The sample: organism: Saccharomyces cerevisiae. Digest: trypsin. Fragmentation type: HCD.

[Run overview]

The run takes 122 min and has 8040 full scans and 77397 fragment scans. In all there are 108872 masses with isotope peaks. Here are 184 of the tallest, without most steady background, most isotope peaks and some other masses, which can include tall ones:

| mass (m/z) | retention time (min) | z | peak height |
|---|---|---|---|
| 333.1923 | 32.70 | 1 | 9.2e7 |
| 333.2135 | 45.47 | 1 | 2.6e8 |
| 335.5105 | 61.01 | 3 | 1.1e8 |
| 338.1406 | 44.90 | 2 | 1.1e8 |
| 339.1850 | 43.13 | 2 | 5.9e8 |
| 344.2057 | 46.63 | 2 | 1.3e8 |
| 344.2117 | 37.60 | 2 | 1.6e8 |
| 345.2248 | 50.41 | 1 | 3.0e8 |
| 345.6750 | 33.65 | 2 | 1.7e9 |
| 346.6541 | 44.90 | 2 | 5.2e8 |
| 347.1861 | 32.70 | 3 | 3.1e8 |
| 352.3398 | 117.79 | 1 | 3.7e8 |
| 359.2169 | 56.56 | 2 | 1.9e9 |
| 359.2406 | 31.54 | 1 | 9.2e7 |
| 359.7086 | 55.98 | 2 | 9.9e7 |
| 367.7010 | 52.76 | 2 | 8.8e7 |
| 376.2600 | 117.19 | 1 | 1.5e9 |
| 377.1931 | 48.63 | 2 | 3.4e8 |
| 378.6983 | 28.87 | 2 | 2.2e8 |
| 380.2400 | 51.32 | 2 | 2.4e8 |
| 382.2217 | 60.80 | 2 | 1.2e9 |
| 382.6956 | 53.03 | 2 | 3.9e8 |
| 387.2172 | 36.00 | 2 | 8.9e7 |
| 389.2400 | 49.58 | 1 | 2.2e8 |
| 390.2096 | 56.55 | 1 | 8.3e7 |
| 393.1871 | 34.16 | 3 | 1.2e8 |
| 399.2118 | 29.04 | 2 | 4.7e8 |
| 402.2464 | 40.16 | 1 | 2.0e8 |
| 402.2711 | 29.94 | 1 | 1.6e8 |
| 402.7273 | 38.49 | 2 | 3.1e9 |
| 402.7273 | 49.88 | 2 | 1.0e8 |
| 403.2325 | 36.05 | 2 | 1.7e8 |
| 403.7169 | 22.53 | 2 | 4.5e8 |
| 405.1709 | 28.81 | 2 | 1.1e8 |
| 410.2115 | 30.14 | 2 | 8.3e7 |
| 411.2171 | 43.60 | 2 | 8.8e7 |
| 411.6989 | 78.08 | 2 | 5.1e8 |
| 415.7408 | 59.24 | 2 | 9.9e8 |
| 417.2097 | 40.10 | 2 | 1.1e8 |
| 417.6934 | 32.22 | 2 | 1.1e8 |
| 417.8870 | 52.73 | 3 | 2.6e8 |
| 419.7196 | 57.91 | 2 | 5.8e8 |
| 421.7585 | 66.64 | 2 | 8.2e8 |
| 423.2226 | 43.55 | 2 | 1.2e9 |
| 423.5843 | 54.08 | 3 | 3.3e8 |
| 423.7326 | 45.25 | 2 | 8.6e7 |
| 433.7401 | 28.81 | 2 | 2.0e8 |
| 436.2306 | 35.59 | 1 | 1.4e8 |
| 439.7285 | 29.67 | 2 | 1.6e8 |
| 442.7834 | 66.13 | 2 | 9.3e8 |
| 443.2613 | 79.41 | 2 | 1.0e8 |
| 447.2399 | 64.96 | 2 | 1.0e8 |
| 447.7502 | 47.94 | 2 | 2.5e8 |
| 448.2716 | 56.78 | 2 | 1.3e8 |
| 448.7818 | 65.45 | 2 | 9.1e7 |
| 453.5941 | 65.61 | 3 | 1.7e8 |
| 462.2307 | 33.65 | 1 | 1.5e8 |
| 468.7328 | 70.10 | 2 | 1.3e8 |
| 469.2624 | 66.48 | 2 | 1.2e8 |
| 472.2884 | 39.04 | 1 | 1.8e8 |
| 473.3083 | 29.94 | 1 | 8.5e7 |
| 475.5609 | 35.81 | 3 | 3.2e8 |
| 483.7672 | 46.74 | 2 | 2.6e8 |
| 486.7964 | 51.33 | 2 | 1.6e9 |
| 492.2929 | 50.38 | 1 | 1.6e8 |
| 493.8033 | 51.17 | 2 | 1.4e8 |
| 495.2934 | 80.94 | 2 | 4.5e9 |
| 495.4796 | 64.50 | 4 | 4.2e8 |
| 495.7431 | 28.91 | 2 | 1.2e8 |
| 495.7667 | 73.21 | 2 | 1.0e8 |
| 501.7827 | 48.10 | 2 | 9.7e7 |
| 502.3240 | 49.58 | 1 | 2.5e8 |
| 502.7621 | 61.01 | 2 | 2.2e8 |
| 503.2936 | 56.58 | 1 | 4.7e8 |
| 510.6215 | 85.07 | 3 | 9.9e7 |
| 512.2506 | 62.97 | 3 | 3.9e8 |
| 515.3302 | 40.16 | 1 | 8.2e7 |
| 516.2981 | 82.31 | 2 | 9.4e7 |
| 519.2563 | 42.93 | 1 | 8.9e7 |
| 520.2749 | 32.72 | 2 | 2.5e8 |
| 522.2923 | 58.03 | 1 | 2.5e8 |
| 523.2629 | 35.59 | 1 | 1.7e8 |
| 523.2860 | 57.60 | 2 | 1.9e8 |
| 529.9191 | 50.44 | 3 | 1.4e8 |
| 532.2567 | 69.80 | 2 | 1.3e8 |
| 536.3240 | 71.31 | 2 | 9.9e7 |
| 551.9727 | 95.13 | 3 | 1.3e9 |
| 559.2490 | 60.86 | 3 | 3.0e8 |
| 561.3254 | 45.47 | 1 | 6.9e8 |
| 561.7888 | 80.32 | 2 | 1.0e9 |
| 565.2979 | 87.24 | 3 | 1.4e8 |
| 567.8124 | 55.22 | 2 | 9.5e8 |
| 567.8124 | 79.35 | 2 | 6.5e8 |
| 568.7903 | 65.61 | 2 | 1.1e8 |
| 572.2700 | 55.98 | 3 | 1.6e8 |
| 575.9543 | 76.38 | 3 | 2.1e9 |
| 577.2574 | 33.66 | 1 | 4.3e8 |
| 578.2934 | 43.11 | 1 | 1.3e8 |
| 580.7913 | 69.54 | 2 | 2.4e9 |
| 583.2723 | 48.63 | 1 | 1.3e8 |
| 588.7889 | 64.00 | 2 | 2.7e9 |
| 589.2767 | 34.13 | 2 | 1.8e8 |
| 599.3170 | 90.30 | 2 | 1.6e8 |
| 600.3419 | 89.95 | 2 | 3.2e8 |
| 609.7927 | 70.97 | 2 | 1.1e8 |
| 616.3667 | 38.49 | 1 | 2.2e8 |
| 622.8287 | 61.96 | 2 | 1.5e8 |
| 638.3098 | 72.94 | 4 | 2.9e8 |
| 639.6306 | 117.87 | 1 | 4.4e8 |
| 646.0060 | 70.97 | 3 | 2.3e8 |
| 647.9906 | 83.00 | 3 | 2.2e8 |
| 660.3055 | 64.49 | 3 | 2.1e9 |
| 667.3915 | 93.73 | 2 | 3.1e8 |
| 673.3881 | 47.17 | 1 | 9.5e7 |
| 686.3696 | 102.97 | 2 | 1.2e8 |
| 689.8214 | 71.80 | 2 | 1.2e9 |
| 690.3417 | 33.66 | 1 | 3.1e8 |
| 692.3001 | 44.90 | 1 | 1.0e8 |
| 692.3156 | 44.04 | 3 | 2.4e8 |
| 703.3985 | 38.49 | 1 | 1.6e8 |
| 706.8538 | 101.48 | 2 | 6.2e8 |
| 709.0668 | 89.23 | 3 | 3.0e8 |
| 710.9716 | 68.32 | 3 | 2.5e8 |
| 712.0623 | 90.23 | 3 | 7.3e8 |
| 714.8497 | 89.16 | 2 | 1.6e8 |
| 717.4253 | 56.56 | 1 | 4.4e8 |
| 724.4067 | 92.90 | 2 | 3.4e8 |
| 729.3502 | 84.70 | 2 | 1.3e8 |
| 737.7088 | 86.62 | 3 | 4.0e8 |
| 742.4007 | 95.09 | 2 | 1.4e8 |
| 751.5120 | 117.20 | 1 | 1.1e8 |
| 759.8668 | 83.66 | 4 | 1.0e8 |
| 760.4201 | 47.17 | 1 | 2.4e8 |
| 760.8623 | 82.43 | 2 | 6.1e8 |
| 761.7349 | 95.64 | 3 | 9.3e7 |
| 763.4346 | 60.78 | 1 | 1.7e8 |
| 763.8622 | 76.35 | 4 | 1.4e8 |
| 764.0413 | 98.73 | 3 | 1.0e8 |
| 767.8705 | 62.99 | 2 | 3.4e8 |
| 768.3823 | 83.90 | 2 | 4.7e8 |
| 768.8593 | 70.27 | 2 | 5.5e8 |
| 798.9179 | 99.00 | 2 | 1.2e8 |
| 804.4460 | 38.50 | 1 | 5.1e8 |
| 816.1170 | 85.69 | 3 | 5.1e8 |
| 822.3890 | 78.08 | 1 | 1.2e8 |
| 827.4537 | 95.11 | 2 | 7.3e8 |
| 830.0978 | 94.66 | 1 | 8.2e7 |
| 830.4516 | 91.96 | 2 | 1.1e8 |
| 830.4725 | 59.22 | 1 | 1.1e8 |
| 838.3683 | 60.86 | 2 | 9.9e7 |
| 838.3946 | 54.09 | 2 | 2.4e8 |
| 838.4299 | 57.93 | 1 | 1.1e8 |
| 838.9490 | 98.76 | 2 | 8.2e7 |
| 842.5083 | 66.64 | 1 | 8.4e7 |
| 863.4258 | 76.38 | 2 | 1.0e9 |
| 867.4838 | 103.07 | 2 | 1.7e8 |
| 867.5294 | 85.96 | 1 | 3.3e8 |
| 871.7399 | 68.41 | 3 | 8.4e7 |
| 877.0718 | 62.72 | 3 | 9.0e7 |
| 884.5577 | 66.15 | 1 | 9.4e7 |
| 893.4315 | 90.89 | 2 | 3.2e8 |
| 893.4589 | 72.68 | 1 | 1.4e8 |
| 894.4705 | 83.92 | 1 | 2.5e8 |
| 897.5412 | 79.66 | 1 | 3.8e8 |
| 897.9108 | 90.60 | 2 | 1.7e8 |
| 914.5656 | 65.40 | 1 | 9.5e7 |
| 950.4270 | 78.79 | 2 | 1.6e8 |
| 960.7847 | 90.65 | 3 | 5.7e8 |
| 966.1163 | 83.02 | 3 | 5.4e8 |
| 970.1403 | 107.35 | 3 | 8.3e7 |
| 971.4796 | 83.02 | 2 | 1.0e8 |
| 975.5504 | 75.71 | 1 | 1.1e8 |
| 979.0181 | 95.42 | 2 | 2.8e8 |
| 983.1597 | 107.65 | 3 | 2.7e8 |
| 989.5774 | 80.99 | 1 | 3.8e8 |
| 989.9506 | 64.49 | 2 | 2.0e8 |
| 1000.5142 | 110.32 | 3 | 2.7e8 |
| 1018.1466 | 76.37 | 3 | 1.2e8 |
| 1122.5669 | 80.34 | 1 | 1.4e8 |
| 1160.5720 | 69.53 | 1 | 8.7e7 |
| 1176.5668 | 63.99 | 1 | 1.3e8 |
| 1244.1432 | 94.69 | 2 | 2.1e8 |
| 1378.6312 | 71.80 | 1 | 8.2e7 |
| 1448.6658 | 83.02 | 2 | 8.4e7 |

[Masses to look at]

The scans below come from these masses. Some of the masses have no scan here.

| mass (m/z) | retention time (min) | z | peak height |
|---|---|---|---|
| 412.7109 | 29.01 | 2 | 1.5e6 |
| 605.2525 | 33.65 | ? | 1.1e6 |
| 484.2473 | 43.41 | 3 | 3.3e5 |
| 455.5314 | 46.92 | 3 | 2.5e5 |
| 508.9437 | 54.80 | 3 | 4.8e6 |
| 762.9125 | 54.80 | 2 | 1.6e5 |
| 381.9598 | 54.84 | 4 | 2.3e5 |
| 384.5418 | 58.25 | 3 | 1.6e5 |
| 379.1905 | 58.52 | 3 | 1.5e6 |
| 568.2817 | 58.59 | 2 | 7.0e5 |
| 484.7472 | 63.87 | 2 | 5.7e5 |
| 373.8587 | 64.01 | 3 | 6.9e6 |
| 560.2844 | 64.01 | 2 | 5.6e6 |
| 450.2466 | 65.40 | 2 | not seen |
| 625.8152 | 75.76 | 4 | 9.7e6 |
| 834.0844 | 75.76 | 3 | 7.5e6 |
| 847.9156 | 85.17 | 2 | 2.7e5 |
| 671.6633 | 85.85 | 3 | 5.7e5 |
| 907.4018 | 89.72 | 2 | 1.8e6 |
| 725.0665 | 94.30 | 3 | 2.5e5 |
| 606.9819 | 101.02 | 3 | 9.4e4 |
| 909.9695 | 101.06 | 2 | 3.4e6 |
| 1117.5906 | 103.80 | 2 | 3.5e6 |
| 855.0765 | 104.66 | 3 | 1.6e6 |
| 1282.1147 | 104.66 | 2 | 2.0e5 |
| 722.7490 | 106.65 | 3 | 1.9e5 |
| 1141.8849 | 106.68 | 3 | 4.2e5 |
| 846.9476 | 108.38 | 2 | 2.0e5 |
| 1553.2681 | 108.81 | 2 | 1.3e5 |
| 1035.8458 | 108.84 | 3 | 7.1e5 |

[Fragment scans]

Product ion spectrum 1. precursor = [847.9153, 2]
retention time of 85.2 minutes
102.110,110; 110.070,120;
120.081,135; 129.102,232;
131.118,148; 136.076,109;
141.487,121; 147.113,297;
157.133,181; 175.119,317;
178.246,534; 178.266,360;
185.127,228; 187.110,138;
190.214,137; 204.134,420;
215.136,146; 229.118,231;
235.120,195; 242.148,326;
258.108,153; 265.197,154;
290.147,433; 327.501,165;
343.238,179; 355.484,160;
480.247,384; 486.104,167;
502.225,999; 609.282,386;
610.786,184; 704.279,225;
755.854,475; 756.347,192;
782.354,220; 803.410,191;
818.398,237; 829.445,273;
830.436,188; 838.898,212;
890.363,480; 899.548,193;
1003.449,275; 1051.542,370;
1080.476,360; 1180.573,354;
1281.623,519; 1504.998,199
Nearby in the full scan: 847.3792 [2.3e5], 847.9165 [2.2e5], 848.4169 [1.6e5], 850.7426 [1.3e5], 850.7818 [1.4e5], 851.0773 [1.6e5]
Top hit: LANDTENSLKEFEGK, likely, 70% or LANDTENSIKEFEGK, long shot, 30%
The I/L forms fit the peaks equally well.
Ion assignments (first sequence): 120.081 = F immonium | 129.102 = y1-H2O | 147.113 = y1 | 157.133 = a2 | 185.127 = b2 | 187.110 = y2-NH3 | 204.134 = y2 | 480.247 = y4 | 609.282 = y5 | 755.854 = y13^2+ | 782.354 = y14-H2O^2+ | 838.898 = precursor-H2O^2+ | 1051.542 = y9 | 1180.573 = y10 | 1281.623 = y11

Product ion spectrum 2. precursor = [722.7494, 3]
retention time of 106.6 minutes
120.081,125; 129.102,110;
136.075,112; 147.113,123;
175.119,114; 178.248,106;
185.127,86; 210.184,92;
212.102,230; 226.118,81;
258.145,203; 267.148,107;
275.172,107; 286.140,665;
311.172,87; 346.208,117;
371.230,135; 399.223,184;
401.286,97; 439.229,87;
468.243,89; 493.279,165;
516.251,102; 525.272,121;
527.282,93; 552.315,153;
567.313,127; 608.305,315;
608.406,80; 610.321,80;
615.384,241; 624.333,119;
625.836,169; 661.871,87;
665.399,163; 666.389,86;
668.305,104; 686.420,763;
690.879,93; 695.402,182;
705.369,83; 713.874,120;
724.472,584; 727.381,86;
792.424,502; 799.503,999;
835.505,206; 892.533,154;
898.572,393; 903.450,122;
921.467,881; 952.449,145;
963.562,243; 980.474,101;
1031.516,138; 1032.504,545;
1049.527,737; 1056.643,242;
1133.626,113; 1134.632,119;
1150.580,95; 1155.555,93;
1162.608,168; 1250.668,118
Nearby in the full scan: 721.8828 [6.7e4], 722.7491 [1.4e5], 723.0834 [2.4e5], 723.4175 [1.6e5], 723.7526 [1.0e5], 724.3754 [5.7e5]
Top hit: STIHILGLGAM(ox)GTVLAVDLLR, near certain, 99%
Ion assignments: 175.119 = y1 | 258.145 = GTV internal | 286.140 = AVD internal | 371.230 = GTVL internal | 399.223 = LAVD internal | 401.286 = y3 | 439.229 = b4 | 552.315 = b5 | 615.384 = y5 | 625.836 = b13-H2O^2+ | 665.399 = b6 | 686.420 = y6 | 799.503 = y7 | 835.505 = b8 | 892.533 = b9 | 898.572 = y8 | 963.562 = b10 | 1056.643 = y10 | 1250.668 = b13-H2O

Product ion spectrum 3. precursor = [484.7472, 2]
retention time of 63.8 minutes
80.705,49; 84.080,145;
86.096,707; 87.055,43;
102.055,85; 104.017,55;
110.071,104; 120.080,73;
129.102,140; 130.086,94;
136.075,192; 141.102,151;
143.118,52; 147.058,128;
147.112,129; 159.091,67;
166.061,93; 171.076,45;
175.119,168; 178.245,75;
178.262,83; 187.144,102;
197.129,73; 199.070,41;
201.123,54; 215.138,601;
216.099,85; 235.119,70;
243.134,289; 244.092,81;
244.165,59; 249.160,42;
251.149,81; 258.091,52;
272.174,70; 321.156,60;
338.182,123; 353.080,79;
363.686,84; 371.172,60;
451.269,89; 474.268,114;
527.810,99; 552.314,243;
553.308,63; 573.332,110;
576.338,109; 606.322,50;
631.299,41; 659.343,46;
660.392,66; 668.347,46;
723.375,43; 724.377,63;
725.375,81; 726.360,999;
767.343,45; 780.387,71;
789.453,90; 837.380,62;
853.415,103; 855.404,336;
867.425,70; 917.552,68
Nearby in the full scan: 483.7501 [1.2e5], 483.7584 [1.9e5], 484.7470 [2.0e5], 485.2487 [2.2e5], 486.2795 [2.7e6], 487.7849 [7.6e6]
Top hit: LEC[+71.0371]TIYR, very likely, 90%
Ion assignments: 86.096 = L/I immonium | 102.055 = E immonium | 136.075 = Y immonium | 175.119 = y1 | 215.138 = a2 | 243.134 = b2 | 321.156 = y2-NH3 | 338.182 = y2 | 363.686 = y5^2+ | 451.269 = y3 | 552.314 = y4 | 726.360 = y5 | 855.404 = y6

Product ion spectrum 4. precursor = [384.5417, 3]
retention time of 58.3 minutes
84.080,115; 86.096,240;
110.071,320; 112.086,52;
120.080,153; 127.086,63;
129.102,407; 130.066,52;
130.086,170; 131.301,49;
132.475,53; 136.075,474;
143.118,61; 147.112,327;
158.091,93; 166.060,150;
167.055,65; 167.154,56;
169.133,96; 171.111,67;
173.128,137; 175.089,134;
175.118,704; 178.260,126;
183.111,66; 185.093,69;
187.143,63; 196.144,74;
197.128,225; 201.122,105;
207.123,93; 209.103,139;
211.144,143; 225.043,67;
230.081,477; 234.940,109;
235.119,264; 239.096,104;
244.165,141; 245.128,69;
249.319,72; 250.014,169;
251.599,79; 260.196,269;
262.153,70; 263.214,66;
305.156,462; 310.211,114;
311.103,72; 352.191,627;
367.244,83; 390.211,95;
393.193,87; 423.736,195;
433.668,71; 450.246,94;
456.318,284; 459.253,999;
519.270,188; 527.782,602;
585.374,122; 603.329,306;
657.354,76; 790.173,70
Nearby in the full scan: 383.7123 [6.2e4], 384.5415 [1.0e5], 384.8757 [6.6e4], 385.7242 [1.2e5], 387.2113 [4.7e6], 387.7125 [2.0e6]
Top hit: PHASRPIMSR, near certain, 99%
Ion assignments: 86.096 = L/I immonium | 110.071 = H immonium | 112.086 = R-NH3 immonium | 158.091 = y1-NH3 | 175.118 = y1 | 207.123 = a2 | 235.119 = b2 | 245.128 = y2-NH3 | 262.153 = y2 | 352.191 = y9^3+ | 367.244 = RPI internal | 393.193 = b4 | 423.736 = y7^2+ | 450.246 = y8-H2O^2+ | 459.253 = y8^2+ | 519.270 = y9-NH3^2+ | 527.782 = y9^2+ | 603.329 = y5

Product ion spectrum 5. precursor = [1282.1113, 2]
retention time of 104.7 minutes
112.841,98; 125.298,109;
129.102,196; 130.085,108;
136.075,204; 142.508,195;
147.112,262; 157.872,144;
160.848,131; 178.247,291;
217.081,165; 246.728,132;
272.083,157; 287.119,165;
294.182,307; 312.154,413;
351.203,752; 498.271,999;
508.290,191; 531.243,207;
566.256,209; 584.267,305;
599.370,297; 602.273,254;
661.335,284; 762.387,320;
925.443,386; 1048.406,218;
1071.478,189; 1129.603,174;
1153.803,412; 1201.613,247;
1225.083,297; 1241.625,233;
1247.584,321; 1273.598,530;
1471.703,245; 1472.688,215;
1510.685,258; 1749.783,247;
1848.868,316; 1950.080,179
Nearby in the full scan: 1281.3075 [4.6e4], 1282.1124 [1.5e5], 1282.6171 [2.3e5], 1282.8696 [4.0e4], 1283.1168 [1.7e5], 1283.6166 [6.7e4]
Top hit: DTLNSAIVYDRDFQYTYFGFK, near certain, 99%
Ion assignments: 129.102 = y1-H2O | 130.085 = y1-NH3 | 136.075 = Y immonium | 147.112 = y1 | 217.081 = b2 | 294.182 = y2 | 312.154 = b3-H2O | 351.203 = y3 | 498.271 = y4 | 531.243 = b5 | 584.267 = b6-H2O | 602.273 = b6 | 661.335 = y5 | 762.387 = y6 | 925.443 = y7 | 1273.598 = precursor-NH3^2+ | 1471.703 = y11 | 1749.783 = y13 | 1848.868 = y14

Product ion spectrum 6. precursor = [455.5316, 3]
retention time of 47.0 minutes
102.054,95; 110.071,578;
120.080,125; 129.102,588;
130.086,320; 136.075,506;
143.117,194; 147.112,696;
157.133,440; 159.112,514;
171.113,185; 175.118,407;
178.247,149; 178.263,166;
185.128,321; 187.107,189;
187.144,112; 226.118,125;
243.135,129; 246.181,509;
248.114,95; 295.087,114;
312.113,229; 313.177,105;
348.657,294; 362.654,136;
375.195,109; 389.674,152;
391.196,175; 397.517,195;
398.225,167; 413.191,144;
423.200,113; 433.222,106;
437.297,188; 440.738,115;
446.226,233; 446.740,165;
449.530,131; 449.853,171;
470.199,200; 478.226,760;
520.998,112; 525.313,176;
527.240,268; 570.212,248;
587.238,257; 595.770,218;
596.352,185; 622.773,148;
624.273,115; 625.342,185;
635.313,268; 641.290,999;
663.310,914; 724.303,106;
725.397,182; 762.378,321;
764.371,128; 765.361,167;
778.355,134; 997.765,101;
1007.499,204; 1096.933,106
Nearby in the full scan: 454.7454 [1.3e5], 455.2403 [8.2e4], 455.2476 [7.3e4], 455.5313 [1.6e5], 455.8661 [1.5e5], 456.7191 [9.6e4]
Top hit: C[+71.0371]HGAFHYSSER, very likely, 90%
Ion assignments: 102.054 = E immonium | 110.071 = H immonium | 120.080 = F immonium | 136.075 = Y immonium | 175.118 = y1 | 312.113 = b2 | 362.654 = b6^2+ | 389.674 = y6^2+ | 391.196 = y3 | 397.517 = y10^3+ | 413.191 = HGAF internal | 449.530 = precursor-H2O^3+ | 449.853 = precursor-NH3^3+ | 478.226 = y4 | 527.240 = y9^2+ | 587.238 = b5 | 595.770 = y10^2+ | 624.273 = y5-NH3 | 641.290 = y5 | 724.303 = b6 | 778.355 = y6

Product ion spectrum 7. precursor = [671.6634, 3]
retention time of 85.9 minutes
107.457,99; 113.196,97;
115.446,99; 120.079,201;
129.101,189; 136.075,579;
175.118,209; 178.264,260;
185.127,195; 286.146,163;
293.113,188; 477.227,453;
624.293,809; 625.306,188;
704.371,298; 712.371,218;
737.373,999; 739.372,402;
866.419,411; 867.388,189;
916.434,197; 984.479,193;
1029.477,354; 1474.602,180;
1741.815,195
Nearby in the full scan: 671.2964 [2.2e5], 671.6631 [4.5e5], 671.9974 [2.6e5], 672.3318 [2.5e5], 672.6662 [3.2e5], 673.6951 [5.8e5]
Top hit: EAIEKGEINYELFC[+71.0371]GAR, very likely, 90%
Ion assignments: 120.079 = F immonium | 136.075 = Y immonium | 175.118 = y1 | 185.127 = AI internal | 286.146 = y3-NH3 | 293.113 = YE internal | 477.227 = y4 | 624.293 = y5 | 737.373 = y6 | 739.372 = b7-H2O | 866.419 = y7 | 1029.477 = y8

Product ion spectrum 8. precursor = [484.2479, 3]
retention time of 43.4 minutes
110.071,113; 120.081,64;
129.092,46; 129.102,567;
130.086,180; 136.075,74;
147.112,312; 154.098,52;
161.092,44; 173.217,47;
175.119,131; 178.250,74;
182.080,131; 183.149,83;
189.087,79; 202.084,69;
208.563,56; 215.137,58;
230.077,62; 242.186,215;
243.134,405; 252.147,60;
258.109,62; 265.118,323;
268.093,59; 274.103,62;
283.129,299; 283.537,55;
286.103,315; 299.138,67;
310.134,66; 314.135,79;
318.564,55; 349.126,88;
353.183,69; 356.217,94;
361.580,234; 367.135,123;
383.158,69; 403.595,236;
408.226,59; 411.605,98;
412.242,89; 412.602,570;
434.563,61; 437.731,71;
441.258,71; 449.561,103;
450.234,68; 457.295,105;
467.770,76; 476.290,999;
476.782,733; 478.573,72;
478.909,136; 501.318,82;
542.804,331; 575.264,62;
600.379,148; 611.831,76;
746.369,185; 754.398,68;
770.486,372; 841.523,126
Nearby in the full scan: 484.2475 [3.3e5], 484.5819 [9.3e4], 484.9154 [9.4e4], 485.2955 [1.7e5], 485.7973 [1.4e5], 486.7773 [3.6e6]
Top hit: NDHPLKGNDEAIK, very likely, 90%
Ion assignments: 110.071 = H immonium | 129.102 = y1-H2O | 130.086 = y1-NH3 | 147.112 = y1 | 202.084 = a2 | 230.077 = b2 | 242.186 = y2-H2O | 349.126 = b3-H2O | 353.183 = b6^2+ | 367.135 = b3 | 437.731 = y8^2+ | 478.573 = precursor-NH3^3+ | 542.804 = y10^2+ | 746.369 = y7

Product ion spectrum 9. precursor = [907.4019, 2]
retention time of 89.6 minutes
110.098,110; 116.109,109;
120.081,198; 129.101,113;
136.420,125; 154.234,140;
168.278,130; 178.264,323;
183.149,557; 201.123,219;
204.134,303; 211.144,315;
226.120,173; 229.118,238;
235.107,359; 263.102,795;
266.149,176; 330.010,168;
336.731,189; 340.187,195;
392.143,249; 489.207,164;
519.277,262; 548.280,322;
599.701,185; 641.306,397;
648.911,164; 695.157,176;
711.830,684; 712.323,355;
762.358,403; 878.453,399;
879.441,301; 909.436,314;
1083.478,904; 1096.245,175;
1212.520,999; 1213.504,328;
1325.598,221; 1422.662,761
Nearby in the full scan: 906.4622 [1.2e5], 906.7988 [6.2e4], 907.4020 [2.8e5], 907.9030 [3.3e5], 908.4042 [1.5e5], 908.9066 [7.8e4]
Top hit: FDEPIEC[+71.0371]FNESDLGK, very likely, 90%
Ion assignments: 120.081 = F immonium | 129.101 = y1-H2O | 183.149 = PI-CO internal | 201.123 = DL-CO internal | 204.134 = y2 | 211.144 = PI internal | 229.118 = DL internal | 235.107 = a2 | 263.102 = b2 | 340.187 = EPI internal | 392.143 = b3 | 519.277 = y5 | 711.830 = y12^2+ | 762.358 = y7 | 909.436 = y8 | 1083.478 = y9 | 1212.520 = y10 | 1325.598 = y11 | 1422.662 = y12

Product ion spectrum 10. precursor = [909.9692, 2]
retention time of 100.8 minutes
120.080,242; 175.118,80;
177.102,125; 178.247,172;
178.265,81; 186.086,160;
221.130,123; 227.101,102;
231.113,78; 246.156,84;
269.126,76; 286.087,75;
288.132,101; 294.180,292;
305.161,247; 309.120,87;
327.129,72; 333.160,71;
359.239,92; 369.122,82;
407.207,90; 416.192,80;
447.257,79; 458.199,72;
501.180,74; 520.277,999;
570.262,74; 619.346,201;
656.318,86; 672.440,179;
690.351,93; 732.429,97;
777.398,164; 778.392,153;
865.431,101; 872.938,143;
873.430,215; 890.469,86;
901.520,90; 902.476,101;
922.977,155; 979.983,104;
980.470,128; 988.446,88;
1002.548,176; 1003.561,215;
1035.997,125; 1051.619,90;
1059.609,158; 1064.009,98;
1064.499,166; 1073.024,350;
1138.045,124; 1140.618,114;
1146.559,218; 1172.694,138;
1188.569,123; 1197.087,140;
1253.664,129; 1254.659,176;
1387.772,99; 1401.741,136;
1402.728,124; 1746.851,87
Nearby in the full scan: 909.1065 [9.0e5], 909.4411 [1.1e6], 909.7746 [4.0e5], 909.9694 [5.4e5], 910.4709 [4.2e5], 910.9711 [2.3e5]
Top hit: EC[+71.0371]QSQLDIVIVPEFK, very likely, 90%
Ion assignments: 120.080 = F immonium | 286.087 = b2-H2O | 294.180 = y2 | 501.180 = b4-H2O | 520.277 = y4 | 619.346 = y5 | 732.429 = y6 | 988.446 = b8 | 1059.609 = y9 | 1172.694 = y10 | 1387.772 = y12

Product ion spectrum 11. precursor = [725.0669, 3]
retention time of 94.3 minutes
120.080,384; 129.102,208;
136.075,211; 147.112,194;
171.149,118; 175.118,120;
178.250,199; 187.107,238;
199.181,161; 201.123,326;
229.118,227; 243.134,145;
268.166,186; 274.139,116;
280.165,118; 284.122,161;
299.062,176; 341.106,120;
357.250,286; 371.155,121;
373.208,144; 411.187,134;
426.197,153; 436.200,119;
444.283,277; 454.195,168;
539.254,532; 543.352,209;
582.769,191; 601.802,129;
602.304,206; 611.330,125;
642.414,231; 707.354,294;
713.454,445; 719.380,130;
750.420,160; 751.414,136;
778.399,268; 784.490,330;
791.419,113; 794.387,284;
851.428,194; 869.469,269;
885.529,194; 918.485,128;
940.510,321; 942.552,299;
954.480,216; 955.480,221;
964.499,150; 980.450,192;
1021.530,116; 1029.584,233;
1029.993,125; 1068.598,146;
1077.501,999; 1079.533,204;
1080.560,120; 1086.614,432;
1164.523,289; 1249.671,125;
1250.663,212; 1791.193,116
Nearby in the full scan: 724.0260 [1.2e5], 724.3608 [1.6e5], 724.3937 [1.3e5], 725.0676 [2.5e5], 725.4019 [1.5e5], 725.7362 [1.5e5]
Top hit: AKQGELLEAFGSGTAAVVSPIK, near certain, 99%
Ion assignments: 120.080 = F immonium | 129.102 = y1-H2O | 147.112 = y1 | 357.250 = y3 | 444.283 = y4 | 543.352 = y5 | 642.414 = y6 | 713.454 = y7 | 719.380 = precursor-NH3^3+ | 784.490 = y8 | 869.469 = b8 | 885.529 = y9 | 940.510 = b9 | 942.552 = y10 | 1029.584 = y11 | 1068.598 = y12-H2O | 1086.614 = y12

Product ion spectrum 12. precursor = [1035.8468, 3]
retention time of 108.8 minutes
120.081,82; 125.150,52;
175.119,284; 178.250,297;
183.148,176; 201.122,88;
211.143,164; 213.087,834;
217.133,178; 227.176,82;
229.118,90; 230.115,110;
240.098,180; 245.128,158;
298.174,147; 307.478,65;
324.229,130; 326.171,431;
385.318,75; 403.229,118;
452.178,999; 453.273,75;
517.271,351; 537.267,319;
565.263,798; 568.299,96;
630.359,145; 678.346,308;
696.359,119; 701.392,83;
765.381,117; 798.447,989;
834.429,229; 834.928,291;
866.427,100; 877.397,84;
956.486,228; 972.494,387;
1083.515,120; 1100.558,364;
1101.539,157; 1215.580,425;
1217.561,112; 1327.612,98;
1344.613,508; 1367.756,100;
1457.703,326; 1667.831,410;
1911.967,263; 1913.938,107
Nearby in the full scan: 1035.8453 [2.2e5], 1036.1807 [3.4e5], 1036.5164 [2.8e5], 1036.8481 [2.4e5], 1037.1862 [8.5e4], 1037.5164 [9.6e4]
Top hit: [-17.0265]-QQPDLLSEQTAPFPILEDQC[+71.0371]PALNLDR, very likely, 90%
Ion assignments: 120.081 = F immonium | 175.119 = y1 | 183.148 = PI-CO internal | 201.122 = LS internal | 211.143 = PI internal | 213.087 = PD internal | 217.133 = PF-CO internal | 227.176 = LL internal | 229.118 = DL internal | 230.115 = QT internal | 240.098 = b2 | 245.128 = PF internal | 324.229 = PIL internal | 326.171 = PDL internal | 403.229 = y3 | 452.178 = b4 | 453.273 = PILE internal | 517.271 = y4 | 537.267 = a5 | 565.263 = b5 | 568.299 = PILED internal | 630.359 = y5 | 678.346 = b6 | 696.359 = PILEDQ internal | 701.392 = y6 | 765.381 = b7 | 798.447 = y7 | 834.429 = y14^2+ | 834.928 = y14^2+ M+1 | 877.397 = b8-NH3 | 956.486 = y16^2+ | 972.494 = y8 | 1083.515 = y9-NH3 | 1100.558 = y9 | 1215.580 = y10 | 1327.612 = y11-NH3 | 1344.613 = y11 | 1457.703 = y12 | 1667.831 = y14 | 1911.967 = y16

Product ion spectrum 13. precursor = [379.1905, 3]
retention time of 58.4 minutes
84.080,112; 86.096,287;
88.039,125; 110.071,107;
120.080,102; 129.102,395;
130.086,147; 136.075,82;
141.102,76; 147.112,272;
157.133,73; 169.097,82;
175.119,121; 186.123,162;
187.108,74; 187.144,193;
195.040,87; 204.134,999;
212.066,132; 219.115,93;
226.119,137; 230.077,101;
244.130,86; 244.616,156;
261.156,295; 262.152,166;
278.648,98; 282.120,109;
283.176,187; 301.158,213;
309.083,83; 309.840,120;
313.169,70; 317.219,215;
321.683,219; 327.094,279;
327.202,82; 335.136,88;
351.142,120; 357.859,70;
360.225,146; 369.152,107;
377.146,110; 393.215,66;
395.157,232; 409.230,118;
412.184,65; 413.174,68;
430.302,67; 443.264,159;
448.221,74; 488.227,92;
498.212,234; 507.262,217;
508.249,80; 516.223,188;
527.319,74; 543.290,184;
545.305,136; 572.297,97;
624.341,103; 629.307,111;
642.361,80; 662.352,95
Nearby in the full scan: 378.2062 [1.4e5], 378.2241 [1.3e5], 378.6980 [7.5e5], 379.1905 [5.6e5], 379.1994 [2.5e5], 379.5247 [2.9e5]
Top hit: SGHSFIM(ox)VNK, near certain, 99%
Ion assignments: 84.080 = K-NH3 immonium | 86.096 = L/I immonium | 110.071 = H immonium | 120.080 = F immonium | 129.102 = y1-H2O | 130.086 = y1-NH3 | 147.112 = y1 | 244.130 = y2-NH3 | 261.156 = y2 | 282.120 = b3 | 351.142 = b4-H2O | 357.859 = precursor-CH4SO^3+ | 360.225 = y3 | 369.152 = b4 | 443.264 = y4-CH4SO | 488.227 = a5 | 498.212 = b5-H2O | 507.262 = y4 | 516.223 = b5 | 629.307 = b6

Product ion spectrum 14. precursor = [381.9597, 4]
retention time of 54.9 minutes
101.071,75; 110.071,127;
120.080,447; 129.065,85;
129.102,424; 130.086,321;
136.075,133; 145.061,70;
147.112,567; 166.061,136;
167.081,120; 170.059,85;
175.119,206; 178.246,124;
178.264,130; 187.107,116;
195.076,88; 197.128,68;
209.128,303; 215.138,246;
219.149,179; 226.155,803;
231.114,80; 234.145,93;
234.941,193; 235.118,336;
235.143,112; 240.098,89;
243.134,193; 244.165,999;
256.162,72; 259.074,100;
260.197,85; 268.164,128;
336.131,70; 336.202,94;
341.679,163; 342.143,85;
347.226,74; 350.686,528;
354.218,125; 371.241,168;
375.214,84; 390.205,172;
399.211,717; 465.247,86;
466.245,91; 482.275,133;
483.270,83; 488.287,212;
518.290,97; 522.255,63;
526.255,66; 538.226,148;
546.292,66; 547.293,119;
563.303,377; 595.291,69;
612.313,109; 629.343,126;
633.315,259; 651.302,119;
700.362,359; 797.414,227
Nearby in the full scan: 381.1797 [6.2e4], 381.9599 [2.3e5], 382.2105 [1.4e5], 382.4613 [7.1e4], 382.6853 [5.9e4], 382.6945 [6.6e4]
Top hit: KPQQFVPHSESIK, near certain, 99%
Ion assignments: 101.071 = Q immonium | 110.071 = H immonium | 120.080 = F immonium | 129.102 = y1-H2O | 130.086 = y1-NH3 | 147.112 = y1 | 197.128 = VP internal | 209.128 = b2-NH3 | 226.155 = b2 | 235.118 = PH internal | 260.197 = y2 | 336.202 = b3-H2O | 341.679 = y6-H2O^2+ | 347.226 = y3 | 350.686 = y6^2+ | 354.218 = b3 | 390.205 = y7-H2O^2+ | 399.211 = y7^2+ | 465.247 = b4-NH3 | 466.245 = y12^3+ | 482.275 = b4 | 538.226 = PHSES internal | 563.303 = y5 | 612.313 = b5-NH3 | 629.343 = b5 | 633.315 = b11^2+ | 700.362 = y6 | 797.414 = y7

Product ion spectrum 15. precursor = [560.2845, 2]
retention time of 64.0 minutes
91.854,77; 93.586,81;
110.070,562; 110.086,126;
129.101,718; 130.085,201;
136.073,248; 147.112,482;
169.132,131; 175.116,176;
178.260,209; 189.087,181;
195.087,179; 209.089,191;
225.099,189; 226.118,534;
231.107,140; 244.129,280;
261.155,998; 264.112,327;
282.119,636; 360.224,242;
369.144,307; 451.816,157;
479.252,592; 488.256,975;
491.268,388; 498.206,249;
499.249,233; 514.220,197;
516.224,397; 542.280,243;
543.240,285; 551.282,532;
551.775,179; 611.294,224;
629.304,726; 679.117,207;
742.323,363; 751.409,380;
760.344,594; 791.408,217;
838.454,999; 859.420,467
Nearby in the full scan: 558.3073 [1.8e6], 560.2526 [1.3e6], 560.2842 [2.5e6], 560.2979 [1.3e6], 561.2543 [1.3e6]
Relative to scan 13, the neutral mass is about 16.00 Da lighter. Shared peaks include that scan's b3, b5, b6, y1, y2 and y3. Moved by the same mass: that scan's y4 to 491.268.
Top hit: SGHSFIMVNK, near certain, 99%
Ion assignments: 110.070 = H immonium | 129.101 = y1-H2O | 130.085 = y1-NH3 | 147.112 = y1 | 195.087 = GH internal | 225.099 = HS internal | 244.129 = y2-NH3 | 261.155 = y2 | 264.112 = b3-H2O | 282.119 = b3 | 360.224 = y3 | 479.252 = y8-H2O^2+ | 488.256 = y8^2+ | 491.268 = y4 | 498.206 = b5-H2O | 516.224 = b5 | 551.282 = precursor-H2O^2+ | 551.775 = precursor-NH3^2+ | 611.294 = b6-H2O | 629.304 = b6 | 742.323 = b7-H2O | 751.409 = y6 | 760.344 = b7 | 838.454 = y7 | 859.420 = b8

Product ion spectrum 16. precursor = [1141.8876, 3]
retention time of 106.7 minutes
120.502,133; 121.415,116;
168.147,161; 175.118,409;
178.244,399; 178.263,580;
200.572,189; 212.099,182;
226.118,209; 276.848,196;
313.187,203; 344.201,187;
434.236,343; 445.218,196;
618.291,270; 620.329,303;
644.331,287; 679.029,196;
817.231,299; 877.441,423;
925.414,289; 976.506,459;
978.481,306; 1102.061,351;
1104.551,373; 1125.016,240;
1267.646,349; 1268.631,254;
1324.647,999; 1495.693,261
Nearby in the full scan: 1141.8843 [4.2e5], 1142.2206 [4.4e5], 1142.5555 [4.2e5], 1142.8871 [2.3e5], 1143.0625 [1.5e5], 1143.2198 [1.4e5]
Top hit: VM(ox)QTAAFSLAEVSYATGENIGYQVQESVSTAR, very likely, 90%
Ion assignments: 175.118 = y1 | 434.236 = y4 | 618.291 = b6 | 620.329 = y6 | 877.441 = y8 | 976.506 = y9 | 1104.551 = y10 | 1324.647 = y12

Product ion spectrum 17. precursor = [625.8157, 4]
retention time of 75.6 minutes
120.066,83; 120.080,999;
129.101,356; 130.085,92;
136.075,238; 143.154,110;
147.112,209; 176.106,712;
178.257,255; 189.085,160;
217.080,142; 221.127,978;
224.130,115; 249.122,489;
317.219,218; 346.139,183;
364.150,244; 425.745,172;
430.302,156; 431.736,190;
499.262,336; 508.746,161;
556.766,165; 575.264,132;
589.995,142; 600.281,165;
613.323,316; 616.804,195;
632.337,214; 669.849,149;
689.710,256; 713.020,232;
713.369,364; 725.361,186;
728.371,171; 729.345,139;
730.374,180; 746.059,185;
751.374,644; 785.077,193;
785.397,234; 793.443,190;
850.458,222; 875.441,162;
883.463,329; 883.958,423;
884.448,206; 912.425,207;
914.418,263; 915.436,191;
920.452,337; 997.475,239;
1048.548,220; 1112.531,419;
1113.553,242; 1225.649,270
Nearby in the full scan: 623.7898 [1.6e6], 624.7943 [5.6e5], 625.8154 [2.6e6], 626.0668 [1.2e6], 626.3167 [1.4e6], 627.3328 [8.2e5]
Top hit: FTDAGDKPTTQIIDM(ox)GPHEIGIK, near certain, 99%
Ion assignments: 120.080 = F immonium | 129.101 = y1-H2O | 130.085 = y1-NH3 | 147.112 = y1 | 189.085 = TD-CO internal | 217.080 = TD internal | 221.127 = a2 | 249.122 = b2 | 317.219 = y3 | 346.139 = b3-H2O | 364.150 = b3 | 425.745 = y8^2+ | 430.302 = y4 | 499.262 = y9^2+ | 508.746 = b10-H2O^2+ | 556.766 = y10^2+ | 613.323 = y11^2+ | 669.849 = y12^2+ | 725.361 = y13-NH3^2+ | 751.374 = y21^3+ | 785.397 = b22^3+ | 793.443 = y7 | 883.463 = y16^2+ | 883.958 = y16^2+ M+1 | 915.436 = b9-H2O | 1048.548 = y10-CH4SO | 1112.531 = y10 | 1225.649 = y11

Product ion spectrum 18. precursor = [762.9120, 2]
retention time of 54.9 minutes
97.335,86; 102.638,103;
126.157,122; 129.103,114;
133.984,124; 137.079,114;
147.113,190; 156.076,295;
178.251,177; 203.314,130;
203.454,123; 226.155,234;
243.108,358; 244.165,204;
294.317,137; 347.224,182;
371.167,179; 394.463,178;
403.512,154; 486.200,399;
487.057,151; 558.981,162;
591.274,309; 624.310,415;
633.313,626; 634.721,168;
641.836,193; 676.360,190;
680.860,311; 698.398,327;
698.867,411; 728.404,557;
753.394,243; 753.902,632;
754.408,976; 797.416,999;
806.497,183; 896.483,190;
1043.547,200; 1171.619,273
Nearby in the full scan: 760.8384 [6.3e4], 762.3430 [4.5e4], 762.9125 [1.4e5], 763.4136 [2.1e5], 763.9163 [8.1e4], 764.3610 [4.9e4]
The same neutral mass as scan 14, in a different charge state and at about the same time. Shared peaks include that scan's b2, b11^2+, y1, y3 and y7.
Top hit: KPQQFVPHSESIK, near certain, 99%
Ion assignments: 129.103 = y1-H2O | 147.113 = y1 | 226.155 = b2 | 347.224 = y3 | 624.310 = b11-H2O^2+ | 633.313 = b11^2+ | 641.836 = y11-NH3^2+ | 680.860 = b12-H2O^2+ | 698.867 = y12^2+ | 728.404 = b6 | 753.902 = precursor-H2O^2+ | 754.408 = precursor-NH3^2+ | 797.416 = y7 | 896.483 = y8 | 1043.547 = y9 | 1171.619 = y10

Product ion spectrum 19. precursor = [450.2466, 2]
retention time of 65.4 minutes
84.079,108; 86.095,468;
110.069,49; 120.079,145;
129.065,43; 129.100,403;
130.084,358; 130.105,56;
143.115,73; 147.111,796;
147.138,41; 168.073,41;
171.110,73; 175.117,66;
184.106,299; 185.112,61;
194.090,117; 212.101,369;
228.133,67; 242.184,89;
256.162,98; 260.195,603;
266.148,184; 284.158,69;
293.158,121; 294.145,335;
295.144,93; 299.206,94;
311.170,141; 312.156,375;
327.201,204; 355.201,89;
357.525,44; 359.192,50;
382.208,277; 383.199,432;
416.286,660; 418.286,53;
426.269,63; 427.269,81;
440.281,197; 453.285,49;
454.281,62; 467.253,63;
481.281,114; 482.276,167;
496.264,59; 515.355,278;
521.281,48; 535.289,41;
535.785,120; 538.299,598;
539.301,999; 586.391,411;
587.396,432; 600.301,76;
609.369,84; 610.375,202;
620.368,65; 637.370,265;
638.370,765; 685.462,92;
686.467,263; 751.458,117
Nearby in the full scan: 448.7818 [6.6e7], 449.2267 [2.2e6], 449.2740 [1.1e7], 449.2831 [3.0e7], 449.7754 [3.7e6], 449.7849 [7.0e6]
Top hit: unidentified

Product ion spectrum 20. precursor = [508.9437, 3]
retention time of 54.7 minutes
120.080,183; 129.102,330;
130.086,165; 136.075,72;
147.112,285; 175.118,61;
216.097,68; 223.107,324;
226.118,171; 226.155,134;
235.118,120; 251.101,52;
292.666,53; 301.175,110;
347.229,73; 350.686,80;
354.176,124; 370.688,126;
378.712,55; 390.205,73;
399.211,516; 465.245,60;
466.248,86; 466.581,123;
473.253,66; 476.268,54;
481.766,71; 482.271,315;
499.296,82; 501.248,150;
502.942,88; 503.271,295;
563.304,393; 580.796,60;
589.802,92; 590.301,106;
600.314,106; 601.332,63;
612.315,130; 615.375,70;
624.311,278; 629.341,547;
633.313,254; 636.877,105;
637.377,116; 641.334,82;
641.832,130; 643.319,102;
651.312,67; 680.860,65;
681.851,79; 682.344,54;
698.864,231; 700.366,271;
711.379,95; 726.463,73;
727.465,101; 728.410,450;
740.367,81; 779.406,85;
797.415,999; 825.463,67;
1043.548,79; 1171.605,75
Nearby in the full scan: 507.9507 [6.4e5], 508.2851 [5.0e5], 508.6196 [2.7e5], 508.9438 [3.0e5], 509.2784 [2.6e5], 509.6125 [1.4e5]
Same neutral mass as scan 18, in a different charge state and at about the same time. The peaks in common include that scan's b6, b11^2+, y1, y3, y7, y9, y10 and y12^2+.
Top hit: KPQQFVPHSESIK, near certain, 99%
Ion assignments: 120.080 = F immonium | 129.102 = y1-H2O | 130.086 = y1-NH3 | 147.112 = y1 | 226.118 = PQ internal | 226.155 = b2 | 235.118 = PH internal | 347.229 = y3 | 350.686 = y6^2+ | 354.176 = PQQ internal | 390.205 = y7-H2O^2+ | 399.211 = y7^2+ | 465.245 = b4-NH3 | 466.248 = y12^3+ | 466.581 = y12^3+ M+1 | 473.253 = b8-NH3^2+ | 476.268 = y4 | 481.766 = b8^2+ | 482.271 = b4 | 501.248 = PQQF internal | 502.942 = precursor-H2O^3+ | 503.271 = precursor-NH3^3+ | 563.304 = y5 | 580.796 = b10-H2O^2+ | 589.802 = b10^2+ | 590.301 = b10^2+ M+1 | 600.314 = PQQFV internal | 612.315 = b5-NH3 | 624.311 = b11-H2O^2+ | 629.341 = b5 | 633.313 = b11^2+ | 641.334 = y11-H2O^2+ | 641.832 = y11-NH3^2+ | 651.312 = PHSESI internal | 680.860 = b12-H2O^2+ | 682.344 = y6-H2O | 698.864 = y12^2+ | 700.366 = y6 | 711.379 = b6-NH3 | 728.410 = b6 | 779.406 = y7-H2O | 797.415 = y7 | 825.463 = b7 | 1043.548 = y9 | 1171.605 = y10

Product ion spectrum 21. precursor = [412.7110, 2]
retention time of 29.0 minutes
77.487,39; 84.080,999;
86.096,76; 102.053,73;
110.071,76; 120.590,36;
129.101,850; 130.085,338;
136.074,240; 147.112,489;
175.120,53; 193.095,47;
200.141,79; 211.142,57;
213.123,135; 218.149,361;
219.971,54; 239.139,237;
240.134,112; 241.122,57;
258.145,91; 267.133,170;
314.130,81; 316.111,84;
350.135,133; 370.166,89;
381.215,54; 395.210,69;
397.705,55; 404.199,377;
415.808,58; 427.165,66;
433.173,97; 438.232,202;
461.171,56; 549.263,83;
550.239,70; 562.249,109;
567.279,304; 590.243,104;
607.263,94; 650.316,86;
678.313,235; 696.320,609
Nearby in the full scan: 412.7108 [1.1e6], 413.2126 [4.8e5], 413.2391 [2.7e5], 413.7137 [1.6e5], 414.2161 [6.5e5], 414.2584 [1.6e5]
Top hit: KEEGYAK, near certain, 99%
Ion assignments: 84.080 = K-NH3 immonium | 102.053 = E immonium | 129.101 = y1-H2O | 130.085 = y1-NH3 | 136.074 = Y immonium | 147.112 = y1 | 200.141 = y2-H2O | 218.149 = y2 | 240.134 = b2-H2O | 241.122 = b2-NH3 | 258.145 = b2 | 316.111 = EEG internal | 350.135 = EGY internal | 370.166 = b3-NH3 | 381.215 = y3 | 404.199 = precursor-NH3^2+ | 438.232 = y4 | 549.263 = y5-H2O | 567.279 = y5 | 590.243 = b5-NH3 | 607.263 = b5 | 650.316 = a6 | 678.313 = b6 | 696.320 = y6

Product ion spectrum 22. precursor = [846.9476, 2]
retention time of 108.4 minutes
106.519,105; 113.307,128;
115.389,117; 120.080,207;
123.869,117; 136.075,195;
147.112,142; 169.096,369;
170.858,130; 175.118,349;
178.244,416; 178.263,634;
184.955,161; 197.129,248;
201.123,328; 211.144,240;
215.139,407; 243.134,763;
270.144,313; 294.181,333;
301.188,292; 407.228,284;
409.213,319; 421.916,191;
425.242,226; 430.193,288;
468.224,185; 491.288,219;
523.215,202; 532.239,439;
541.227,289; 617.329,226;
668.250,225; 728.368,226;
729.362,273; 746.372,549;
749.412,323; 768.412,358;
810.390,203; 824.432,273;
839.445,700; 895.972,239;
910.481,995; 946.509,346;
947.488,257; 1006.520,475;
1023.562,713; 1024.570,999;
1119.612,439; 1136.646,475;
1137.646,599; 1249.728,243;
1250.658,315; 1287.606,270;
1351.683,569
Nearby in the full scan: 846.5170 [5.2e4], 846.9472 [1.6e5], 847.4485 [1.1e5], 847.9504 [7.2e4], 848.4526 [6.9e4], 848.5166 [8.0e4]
Top hit: EIVTMLQELNLDFK, near certain, 99%
Ion assignments: 120.080 = F immonium | 147.112 = y1 | 215.139 = a2 | 243.134 = b2 | 294.181 = y2 | 409.213 = y3 | 425.242 = b4-H2O | 749.412 = y6 | 1006.520 = y8 | 1119.612 = y9 | 1250.658 = y10 | 1351.683 = y11

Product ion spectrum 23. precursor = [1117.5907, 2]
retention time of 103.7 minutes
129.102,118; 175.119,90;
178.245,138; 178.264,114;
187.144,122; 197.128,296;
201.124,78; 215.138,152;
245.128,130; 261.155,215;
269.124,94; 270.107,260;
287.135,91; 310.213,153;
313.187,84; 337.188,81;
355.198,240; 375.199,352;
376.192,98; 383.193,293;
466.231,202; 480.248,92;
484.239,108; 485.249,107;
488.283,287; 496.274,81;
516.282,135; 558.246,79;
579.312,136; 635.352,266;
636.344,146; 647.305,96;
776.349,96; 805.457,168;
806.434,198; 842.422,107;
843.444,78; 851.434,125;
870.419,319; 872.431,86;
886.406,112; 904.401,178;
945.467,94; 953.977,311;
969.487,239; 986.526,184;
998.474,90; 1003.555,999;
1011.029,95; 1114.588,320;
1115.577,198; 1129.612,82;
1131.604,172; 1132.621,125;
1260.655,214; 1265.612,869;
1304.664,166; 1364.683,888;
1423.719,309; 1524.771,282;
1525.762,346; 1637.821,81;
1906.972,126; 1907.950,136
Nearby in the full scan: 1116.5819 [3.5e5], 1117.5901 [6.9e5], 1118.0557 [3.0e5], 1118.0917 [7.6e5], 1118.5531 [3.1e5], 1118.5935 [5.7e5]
Top hit: (ac)-ALQLGPHELQHVFSFLEAR, toss-up, 60% or anything else, toss-up, 40%
Ion assignments: 175.119 = y1 | 337.188 = b3-H2O | 355.198 = b3 | 375.199 = y3 | 488.283 = y4 | 635.352 = y5 | 851.434 = y7-H2O

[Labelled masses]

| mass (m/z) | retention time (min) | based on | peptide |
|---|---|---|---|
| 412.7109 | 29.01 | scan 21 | KEEGYAK |
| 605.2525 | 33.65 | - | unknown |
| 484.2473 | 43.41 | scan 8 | NDHPLKGNDEAIK |
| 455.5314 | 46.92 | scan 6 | C[+71.0371]HGAFHYSSER |
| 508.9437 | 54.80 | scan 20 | KPQQFVPHSESIK |
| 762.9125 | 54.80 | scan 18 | KPQQFVPHSESIK |
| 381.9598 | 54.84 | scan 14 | KPQQFVPHSESIK |
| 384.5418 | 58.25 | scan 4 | PHASRPIMSR |
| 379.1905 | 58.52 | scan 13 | SGHSFIM(ox)VNK |
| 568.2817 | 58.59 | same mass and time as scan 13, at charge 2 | SGHSFIM(ox)VNK |
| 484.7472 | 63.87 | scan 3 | LEC[+71.0371]TIYR |
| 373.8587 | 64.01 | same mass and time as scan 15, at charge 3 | SGHSFIMVNK |
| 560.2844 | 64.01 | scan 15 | SGHSFIMVNK |
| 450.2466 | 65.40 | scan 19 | unknown |
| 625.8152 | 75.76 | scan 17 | FTDAGDKPTTQIIDM(ox)GPHEIGIK |
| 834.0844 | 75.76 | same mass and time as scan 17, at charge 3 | FTDAGDKPTTQIIDM(ox)GPHEIGIK |
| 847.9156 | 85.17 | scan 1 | LANDTENSLKEFEGK (I or L uncertain) |
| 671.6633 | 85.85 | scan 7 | EAIEKGEINYELFC[+71.0371]GAR |
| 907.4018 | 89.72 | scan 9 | FDEPIEC[+71.0371]FNESDLGK |
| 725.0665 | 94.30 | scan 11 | AKQGELLEAFGSGTAAVVSPIK |
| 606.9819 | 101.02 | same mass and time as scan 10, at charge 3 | EC[+71.0371]QSQLDIVIVPEFK |
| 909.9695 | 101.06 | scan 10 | EC[+71.0371]QSQLDIVIVPEFK |
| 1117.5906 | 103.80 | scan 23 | (ac)-ALQLGPHELQHVFSFLEAR (uncertain) |
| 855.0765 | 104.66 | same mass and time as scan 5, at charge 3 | DTLNSAIVYDRDFQYTYFGFK |
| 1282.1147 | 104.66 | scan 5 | DTLNSAIVYDRDFQYTYFGFK |
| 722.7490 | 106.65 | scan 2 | STIHILGLGAM(ox)GTVLAVDLLR |
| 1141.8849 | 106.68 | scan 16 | VM(ox)QTAAFSLAEVSYATGENIGYQVQESVSTAR |
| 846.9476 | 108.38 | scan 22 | EIVTMLQELNLDFK |
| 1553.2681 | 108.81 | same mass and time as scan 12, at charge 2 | [-17.0265]-QQPDLLSEQTAPFPILEDQC[+71.0371]PALNLDR |
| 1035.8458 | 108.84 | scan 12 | [-17.0265]-QQPDLLSEQTAPFPILEDQC[+71.0371]PALNLDR |